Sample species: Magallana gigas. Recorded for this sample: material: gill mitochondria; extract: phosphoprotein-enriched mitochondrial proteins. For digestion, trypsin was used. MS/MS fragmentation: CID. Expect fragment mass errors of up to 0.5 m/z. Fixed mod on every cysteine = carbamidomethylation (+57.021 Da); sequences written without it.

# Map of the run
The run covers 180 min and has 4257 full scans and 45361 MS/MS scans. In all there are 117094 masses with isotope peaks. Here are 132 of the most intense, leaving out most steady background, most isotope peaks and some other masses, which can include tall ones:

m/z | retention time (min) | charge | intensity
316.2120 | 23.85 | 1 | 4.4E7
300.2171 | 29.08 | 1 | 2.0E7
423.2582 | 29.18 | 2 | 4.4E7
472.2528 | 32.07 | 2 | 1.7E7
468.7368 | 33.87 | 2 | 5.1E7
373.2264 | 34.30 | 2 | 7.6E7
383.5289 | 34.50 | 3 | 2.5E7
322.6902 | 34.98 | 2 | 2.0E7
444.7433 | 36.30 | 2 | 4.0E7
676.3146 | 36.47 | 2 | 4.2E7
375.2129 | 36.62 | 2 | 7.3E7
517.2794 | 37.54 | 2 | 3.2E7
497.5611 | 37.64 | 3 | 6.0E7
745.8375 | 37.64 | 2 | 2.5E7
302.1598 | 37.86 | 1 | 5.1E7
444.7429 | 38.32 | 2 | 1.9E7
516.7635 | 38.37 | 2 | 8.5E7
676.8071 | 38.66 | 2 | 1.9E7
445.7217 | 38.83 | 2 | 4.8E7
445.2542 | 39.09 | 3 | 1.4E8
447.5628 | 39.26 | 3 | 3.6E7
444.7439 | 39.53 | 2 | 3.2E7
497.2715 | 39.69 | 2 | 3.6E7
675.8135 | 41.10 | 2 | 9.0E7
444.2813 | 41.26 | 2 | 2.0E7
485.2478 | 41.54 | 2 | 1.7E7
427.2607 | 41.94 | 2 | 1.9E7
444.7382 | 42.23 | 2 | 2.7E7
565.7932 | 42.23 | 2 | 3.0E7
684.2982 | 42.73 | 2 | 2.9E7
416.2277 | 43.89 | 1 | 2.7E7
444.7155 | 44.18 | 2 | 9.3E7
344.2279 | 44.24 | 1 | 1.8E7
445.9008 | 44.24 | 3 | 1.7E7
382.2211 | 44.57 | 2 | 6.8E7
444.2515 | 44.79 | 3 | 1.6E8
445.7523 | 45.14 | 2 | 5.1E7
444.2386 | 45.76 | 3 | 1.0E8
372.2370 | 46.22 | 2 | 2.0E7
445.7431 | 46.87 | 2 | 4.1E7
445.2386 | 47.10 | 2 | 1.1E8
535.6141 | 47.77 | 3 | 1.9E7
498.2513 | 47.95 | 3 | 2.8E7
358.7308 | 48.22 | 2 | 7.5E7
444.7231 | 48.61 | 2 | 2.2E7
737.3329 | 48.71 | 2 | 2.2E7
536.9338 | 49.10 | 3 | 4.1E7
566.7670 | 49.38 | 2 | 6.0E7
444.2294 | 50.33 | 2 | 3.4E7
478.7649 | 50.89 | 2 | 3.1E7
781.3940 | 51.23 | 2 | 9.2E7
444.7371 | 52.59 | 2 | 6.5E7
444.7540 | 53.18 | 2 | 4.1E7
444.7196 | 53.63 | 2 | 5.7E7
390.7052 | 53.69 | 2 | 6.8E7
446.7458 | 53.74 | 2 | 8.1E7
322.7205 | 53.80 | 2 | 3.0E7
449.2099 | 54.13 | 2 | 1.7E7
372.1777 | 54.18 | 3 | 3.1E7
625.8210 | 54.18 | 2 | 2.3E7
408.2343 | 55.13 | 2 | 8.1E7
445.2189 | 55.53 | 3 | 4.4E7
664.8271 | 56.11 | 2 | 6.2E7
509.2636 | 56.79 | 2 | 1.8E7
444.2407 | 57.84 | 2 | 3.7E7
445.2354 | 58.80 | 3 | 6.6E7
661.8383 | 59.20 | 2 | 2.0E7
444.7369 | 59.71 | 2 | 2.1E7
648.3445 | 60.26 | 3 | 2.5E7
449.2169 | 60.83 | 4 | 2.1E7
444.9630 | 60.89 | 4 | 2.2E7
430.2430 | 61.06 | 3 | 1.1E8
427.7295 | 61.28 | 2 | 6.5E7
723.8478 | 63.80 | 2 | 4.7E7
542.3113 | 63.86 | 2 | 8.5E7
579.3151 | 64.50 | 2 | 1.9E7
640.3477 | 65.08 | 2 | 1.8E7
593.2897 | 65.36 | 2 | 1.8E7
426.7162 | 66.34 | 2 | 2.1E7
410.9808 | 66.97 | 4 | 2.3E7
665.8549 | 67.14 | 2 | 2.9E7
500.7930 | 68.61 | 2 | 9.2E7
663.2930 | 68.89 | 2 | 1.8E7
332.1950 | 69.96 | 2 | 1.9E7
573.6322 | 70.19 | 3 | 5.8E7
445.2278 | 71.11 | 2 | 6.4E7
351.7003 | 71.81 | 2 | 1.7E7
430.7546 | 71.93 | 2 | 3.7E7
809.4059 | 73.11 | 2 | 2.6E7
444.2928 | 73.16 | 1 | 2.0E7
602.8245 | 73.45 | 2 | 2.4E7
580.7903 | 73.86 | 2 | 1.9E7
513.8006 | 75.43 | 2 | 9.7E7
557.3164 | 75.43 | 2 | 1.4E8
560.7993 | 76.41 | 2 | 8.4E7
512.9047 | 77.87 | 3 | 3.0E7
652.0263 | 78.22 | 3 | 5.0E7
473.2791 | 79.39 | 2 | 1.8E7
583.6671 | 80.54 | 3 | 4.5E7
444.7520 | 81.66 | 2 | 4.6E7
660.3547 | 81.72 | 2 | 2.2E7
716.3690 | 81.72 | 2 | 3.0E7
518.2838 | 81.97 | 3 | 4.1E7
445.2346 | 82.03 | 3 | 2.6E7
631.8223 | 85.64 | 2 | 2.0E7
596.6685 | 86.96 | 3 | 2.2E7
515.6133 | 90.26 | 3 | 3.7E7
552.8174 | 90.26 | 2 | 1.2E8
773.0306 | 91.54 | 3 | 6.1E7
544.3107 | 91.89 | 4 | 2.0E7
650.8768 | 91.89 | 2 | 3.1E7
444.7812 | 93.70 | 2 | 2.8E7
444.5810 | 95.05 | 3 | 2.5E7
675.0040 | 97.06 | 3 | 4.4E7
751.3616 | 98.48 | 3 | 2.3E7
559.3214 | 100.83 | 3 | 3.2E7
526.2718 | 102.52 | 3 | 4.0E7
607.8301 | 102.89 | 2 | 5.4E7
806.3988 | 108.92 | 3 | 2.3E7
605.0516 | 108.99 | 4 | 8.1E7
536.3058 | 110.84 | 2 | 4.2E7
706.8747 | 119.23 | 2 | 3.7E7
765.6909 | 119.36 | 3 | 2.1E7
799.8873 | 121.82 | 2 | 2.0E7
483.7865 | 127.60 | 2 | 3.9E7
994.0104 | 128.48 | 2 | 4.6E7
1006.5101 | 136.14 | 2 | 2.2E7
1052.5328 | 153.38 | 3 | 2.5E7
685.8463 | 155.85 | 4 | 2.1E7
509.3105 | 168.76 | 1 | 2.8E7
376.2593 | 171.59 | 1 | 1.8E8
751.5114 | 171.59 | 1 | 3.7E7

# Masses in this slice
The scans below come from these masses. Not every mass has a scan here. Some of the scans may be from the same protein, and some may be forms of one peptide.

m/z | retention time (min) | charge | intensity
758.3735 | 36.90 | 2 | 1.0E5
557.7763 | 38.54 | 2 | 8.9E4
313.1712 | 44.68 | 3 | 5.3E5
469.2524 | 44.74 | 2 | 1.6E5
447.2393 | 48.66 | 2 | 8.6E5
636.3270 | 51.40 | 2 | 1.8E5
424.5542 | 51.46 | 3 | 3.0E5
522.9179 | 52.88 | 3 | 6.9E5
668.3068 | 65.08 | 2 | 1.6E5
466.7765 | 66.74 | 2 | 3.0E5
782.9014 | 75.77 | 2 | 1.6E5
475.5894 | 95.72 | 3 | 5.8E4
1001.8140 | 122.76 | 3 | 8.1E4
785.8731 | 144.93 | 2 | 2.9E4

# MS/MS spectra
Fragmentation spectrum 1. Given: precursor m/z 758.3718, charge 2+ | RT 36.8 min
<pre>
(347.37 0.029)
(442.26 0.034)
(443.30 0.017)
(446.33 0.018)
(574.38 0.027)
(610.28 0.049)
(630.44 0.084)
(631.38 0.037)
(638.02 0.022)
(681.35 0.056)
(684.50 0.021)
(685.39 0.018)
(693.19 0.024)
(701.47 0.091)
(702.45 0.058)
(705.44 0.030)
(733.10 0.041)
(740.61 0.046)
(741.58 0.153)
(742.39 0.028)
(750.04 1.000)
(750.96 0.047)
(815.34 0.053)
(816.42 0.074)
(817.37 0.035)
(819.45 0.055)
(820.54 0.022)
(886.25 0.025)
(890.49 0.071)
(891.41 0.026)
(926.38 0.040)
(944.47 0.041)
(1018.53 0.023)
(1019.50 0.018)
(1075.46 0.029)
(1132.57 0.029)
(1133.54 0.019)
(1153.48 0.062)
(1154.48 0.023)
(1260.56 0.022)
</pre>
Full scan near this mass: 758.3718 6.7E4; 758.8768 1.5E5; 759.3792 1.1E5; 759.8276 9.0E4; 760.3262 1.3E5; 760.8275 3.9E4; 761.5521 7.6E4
Matches:
  (+42.01)-AQNSEKDAPALSSR 90%
Labelled peaks: 630.44 y6; 631.38 y6 13C; 638.02 y12^2+; 701.47 y7; 815.34 b7; 816.42 y8; 817.37 y8 13C; 886.25 b8; 944.47 y9

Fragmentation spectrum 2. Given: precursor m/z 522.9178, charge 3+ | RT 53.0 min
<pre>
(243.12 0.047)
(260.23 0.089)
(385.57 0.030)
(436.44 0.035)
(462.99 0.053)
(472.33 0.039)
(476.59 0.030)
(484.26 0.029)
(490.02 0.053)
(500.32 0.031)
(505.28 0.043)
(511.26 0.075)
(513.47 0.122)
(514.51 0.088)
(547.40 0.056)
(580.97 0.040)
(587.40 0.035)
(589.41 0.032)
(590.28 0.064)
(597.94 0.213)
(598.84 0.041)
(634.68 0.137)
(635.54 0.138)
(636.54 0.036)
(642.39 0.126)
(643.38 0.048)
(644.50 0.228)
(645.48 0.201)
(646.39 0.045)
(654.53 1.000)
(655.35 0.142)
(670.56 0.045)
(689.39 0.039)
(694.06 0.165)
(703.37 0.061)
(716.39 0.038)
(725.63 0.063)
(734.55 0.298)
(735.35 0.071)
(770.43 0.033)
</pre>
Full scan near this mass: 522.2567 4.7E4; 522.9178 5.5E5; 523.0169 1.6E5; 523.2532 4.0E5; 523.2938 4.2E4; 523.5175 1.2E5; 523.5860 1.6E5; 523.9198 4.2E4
Matches:
  VCLTCYQGLSHTK 99%
Labelled peaks: 260.23 b2; 472.33 y4; 547.40 y9^2+; 597.94 y10^2+; 642.39 y6; 643.38 y6 13C; 654.53 y11^2+; 734.55 y12^2+; 770.43 y7

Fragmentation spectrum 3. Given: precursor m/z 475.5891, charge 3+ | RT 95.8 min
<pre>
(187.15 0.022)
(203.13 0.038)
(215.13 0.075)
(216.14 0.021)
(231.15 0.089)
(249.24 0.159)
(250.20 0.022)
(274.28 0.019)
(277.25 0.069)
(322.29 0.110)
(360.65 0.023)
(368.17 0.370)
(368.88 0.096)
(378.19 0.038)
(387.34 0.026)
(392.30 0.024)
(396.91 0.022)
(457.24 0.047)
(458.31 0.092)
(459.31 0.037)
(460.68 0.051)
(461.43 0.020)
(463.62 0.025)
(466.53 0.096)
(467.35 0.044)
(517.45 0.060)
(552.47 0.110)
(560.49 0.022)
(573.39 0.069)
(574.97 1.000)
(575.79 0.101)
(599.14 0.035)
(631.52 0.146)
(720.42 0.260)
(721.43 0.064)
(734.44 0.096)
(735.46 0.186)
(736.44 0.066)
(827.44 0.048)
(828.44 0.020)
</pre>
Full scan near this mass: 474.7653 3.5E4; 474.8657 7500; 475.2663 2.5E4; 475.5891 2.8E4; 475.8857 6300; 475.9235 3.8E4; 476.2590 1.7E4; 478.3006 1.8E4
Matches:
  YLDLQGGKLDFR 99%
Labelled peaks: 249.24 a2; 277.25 b2; 322.29 y2; 368.17 y6^2+; 392.30 b3; 396.91 y7^2+; 517.45 y9^2+; 552.47 b10^2+; 574.97 y10^2+; 631.52 y11^2+; 735.46 y6; 736.44 y6 13C

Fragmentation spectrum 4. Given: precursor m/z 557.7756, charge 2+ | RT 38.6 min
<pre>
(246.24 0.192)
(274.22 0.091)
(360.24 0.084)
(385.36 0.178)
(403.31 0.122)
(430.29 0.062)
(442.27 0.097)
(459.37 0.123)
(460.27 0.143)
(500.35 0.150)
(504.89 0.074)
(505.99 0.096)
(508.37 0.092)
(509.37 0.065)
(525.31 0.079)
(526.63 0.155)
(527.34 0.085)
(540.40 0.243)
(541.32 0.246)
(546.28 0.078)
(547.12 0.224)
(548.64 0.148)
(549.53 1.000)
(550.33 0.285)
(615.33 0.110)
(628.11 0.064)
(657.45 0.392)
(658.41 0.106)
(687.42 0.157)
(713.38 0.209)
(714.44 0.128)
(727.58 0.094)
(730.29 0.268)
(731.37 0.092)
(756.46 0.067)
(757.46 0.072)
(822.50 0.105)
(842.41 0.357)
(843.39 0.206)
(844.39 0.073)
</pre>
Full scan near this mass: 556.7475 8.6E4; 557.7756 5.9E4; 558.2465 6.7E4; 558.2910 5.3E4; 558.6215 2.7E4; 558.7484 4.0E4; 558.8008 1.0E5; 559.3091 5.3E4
Matches:
  RDEVDDLPR 95%
Labelled peaks: 385.36 y3; 500.35 y4; 615.33 y5 or b5; 713.38 b6-17; 714.44 y6; 730.29 b6; 731.37 b6 13C

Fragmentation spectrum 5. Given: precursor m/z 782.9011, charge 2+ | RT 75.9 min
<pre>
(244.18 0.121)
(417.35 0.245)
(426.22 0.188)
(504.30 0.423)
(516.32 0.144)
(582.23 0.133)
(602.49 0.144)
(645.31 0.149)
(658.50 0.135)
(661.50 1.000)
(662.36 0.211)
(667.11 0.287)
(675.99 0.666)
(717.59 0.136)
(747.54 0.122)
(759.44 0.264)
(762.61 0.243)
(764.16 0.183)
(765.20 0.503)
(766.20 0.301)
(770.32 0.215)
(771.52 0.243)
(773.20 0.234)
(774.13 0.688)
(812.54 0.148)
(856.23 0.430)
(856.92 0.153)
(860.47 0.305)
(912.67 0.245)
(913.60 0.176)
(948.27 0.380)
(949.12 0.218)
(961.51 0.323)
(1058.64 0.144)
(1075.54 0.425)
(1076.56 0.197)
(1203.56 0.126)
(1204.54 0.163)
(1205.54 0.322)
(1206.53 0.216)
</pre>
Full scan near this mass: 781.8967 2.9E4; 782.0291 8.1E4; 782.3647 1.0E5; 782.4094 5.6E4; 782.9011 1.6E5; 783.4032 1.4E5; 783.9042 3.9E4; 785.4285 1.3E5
Matches:
  ITFQNTTNEVELR 99%
Labelled peaks: 417.35 y3; 516.32 y4; 602.49 y10^2+; 645.31 y5; 675.99 y11^2+; 717.59 y12-18^2+; 759.44 y6; 774.13 prec-18^2+; 860.47 y7; 961.51 y8; 1075.54 y9; 1076.56 y9 13C; 1203.56 y10

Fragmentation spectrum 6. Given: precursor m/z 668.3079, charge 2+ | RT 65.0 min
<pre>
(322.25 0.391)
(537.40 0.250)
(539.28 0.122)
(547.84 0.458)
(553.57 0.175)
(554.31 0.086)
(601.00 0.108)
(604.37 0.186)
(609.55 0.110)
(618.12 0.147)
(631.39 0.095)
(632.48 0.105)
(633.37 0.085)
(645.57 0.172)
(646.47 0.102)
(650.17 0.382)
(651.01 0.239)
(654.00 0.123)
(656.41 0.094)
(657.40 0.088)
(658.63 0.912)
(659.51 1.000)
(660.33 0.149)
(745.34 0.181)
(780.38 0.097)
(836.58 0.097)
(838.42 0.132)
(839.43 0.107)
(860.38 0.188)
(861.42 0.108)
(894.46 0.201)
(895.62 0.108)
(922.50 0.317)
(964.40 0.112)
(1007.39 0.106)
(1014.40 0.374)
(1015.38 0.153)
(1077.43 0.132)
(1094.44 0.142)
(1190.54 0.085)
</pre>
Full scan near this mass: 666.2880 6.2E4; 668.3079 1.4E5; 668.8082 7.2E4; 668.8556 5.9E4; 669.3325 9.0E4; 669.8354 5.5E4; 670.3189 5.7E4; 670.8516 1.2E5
Matches:
  AGISFDNGHDFR 99%
Labelled peaks: 322.25 y2; 547.84 y9^2+; 604.37 y10^2+; 631.39 y5; 659.51 prec-18^2+; 745.34 y6; 860.38 y7; 861.42 y7 13C; 1007.39 y8; 1014.40 b10; 1015.38 b10 13C; 1077.43 y9-17; 1094.44 y9; 1190.54 y10-17

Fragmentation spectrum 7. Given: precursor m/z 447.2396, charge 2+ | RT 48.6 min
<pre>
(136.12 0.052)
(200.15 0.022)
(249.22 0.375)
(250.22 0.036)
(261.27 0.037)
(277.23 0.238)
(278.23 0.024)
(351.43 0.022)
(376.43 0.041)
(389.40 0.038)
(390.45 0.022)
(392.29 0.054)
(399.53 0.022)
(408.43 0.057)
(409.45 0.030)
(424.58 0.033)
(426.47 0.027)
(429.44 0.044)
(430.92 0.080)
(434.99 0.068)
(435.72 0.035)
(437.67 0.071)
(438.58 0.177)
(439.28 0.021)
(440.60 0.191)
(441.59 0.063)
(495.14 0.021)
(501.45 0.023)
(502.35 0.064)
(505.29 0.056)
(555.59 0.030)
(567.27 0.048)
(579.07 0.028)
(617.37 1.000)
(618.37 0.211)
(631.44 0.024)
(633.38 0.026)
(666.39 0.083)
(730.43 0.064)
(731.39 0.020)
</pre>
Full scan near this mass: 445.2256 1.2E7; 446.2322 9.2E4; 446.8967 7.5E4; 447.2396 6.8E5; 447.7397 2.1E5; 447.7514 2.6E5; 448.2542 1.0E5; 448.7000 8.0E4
Matches:
  YLDLQGGK 99%
Labelled peaks: 249.22 a2; 261.27 y3; 277.23 b2; 389.40 y4; 392.29 b3; 438.58 prec-18^2+; 502.35 y5; 505.29 b4; 617.37 y6; 618.37 y6 13C; 633.38 b5

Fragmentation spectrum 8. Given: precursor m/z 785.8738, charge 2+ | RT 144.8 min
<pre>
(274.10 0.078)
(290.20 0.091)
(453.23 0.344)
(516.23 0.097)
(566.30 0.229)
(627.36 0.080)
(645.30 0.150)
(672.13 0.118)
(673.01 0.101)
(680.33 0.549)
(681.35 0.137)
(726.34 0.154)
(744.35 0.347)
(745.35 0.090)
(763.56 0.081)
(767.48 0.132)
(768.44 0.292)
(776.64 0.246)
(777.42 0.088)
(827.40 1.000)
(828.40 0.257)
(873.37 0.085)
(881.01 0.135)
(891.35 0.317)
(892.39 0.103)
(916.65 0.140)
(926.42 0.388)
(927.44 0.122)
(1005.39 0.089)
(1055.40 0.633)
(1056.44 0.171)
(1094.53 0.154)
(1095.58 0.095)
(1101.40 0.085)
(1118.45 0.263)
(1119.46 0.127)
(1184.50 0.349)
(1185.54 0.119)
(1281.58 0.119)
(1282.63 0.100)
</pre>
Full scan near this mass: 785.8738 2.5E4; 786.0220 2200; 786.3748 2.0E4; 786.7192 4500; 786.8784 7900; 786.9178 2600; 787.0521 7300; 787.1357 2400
Matches:
  SDALEEVFNLYDR 99%
Labelled peaks: 274.10 b3; 290.20 y2; 453.23 y3; 516.23 b5; 566.30 y4; 645.30 b6; 680.33 y5; 681.35 y5 13C; 726.34 b7-18; 744.35 b7; 745.35 b7 13C; 827.40 y6; 828.40 y6 13C; 873.37 b8-18; 891.35 b8; 892.39 b8 13C; 926.42 y7; 927.44 y7 13C; 1005.39 b9; 1055.40 y8; 1056.44 y8 13C; 1101.40 b10-17; 1118.45 b10; 1119.46 b10 13C; 1184.50 y9; 1185.54 y9 13C; 1281.58 b11; 1282.63 b11 13C

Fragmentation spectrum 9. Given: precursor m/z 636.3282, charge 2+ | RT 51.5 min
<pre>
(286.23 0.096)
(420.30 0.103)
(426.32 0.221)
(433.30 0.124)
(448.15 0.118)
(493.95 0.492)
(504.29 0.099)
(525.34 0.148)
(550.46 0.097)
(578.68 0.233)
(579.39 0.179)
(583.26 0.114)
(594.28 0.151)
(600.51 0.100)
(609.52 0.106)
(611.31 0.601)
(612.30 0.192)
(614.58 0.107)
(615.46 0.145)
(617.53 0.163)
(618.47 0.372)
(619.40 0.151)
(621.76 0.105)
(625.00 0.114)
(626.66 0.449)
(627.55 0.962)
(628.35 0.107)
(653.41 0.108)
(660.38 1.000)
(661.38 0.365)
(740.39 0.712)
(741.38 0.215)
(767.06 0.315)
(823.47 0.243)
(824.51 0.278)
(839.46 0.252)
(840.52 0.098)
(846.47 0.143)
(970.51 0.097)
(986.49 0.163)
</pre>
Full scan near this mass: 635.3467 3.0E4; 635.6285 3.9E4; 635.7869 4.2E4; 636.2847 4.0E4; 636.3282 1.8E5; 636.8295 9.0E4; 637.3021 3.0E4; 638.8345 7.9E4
Matches:
  DGIFVSQVHNR 99%
Labelled peaks: 286.23 b3; 420.30 y7^2+; 426.32 y3; 433.30 b4; 493.95 y8^2+; 504.29 a5; 525.34 y4; 550.46 y9^2+; 627.55 prec-18^2+; 653.41 y5; 740.39 y6; 741.38 y6 13C; 839.46 y7; 840.52 y7 13C; 846.47 b8; 986.49 y8

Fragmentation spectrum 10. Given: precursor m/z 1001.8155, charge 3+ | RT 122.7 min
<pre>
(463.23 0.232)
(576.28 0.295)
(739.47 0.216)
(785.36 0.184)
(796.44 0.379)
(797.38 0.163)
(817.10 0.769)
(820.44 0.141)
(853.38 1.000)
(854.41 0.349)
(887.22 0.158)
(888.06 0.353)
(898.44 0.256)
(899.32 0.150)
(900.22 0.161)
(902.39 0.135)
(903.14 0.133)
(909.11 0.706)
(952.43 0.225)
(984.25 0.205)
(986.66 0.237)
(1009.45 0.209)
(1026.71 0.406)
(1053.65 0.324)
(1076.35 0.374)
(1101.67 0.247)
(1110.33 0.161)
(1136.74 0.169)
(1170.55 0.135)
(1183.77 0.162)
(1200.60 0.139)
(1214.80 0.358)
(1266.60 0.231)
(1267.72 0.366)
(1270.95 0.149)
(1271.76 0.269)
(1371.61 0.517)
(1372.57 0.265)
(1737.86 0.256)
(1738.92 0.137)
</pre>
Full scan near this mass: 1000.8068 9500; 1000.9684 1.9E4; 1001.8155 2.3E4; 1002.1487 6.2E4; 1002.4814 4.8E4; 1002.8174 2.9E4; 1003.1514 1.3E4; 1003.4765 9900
Matches:
  QGVANPAFIDGEGDPGLVEQGVGGYIQCR 99%
Labelled peaks: 463.23 y3; 576.28 y4; 739.47 y5; 785.36 b8; 796.44 y6; 797.38 y6 13C; 817.10 y15^2+; 853.38 y7; 854.41 y7 13C; 898.44 b9; 899.32 b9 13C; 952.43 y8; 1009.45 y9; 1026.71 b21^2+; 1053.65 y20^2+; 1076.35 b22^2+; 1110.33 y21^2+; 1183.77 y22^2+; 1214.80 b25^2+; 1266.60 y11; 1267.72 y24^2+; 1270.95 b26^2+; 1371.61 b14; 1372.57 b14 13C; 1737.86 b18; 1738.92 b18 13C

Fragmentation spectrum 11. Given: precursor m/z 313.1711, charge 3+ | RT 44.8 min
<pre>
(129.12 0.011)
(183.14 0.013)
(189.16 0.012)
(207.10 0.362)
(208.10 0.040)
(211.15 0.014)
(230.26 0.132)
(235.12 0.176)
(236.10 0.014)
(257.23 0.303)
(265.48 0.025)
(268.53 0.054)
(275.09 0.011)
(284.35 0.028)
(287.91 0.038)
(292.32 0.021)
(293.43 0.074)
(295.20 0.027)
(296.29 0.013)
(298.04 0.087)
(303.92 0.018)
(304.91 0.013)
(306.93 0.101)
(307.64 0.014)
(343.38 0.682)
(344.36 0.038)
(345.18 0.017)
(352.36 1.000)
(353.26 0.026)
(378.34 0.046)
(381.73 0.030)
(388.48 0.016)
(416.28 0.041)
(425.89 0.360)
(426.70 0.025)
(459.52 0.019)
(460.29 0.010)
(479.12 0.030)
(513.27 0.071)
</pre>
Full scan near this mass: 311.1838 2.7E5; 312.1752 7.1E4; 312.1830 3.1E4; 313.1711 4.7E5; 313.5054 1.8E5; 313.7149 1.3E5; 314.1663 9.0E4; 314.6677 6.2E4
Matches:
  SFEDALKK 99%
Labelled peaks: 207.10 a2; 230.26 y4^2+; 235.12 b2; 257.23 y2-18; 287.91 y5^2+; 343.38 y6-18^2+; 352.36 y6^2+; 425.89 y7^2+; 479.12 b4

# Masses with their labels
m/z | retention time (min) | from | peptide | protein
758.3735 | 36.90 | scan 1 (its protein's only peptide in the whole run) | (+42.01)-AQNSEKDAPALSSR | Signal recognition particle subunit SRP72 (K1R0W4) (rests on one peptide)
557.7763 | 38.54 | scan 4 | RDEVDDLPR | Transient receptor potential cation channel subfamily M member 3 (A0A8W8NHN9)
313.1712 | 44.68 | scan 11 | SFEDALKK | W2 domain-containing protein (A0A8W8N441)
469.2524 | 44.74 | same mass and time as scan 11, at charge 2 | SFEDALKK | W2 domain-containing protein (A0A8W8N441)
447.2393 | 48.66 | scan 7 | YLDLQGGK | W2 domain-containing protein (A0A8W8N441)
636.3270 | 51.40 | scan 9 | DGIFVSQVHNR | PDZ domain-containing protein (A0A8W8IEU5)
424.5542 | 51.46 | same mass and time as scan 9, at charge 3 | DGIFVSQVHNR | PDZ domain-containing protein (A0A8W8IEU5)
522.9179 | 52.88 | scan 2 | VCLTCYQGLSHTK | Pleckstrin-like protein domain-containing family F member 2 (K1P8I1)
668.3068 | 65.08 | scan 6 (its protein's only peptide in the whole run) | AGISFDNGHDFR | Uncharacterized protein (A0A8W8NFL2) (rests on one peptide)
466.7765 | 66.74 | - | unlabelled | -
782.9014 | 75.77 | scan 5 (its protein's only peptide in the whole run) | ITFQNTTNEVELR | STAS domain-containing protein (A0A8W8LN69) (rests on one peptide)
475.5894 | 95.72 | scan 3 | YLDLQGGKLDFR | W2 domain-containing protein (A0A8W8N441)
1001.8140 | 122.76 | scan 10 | QGVANPAFIDGEGDPGLVEQGVGGYIQCR | PDZ domain-containing protein (A0A8W8IEU5)
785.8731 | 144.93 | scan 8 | SDALEEVFNLYDR | Sulfhydryl light chain (A0A8W8KEN1)

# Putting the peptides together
- Scans 3, 7 and 11: 3 peptides of W2 domain-containing protein (A0A8W8N441, Magallana gigas). These scans cover residues 102-113 and 180-187 of its 469 residues.
- Scans 9 and 10: 2 peptides of PDZ domain-containing protein (A0A8W8IEU5, Magallana gigas). These scans cover residues 77-105 and 180-190 of its 899 residues.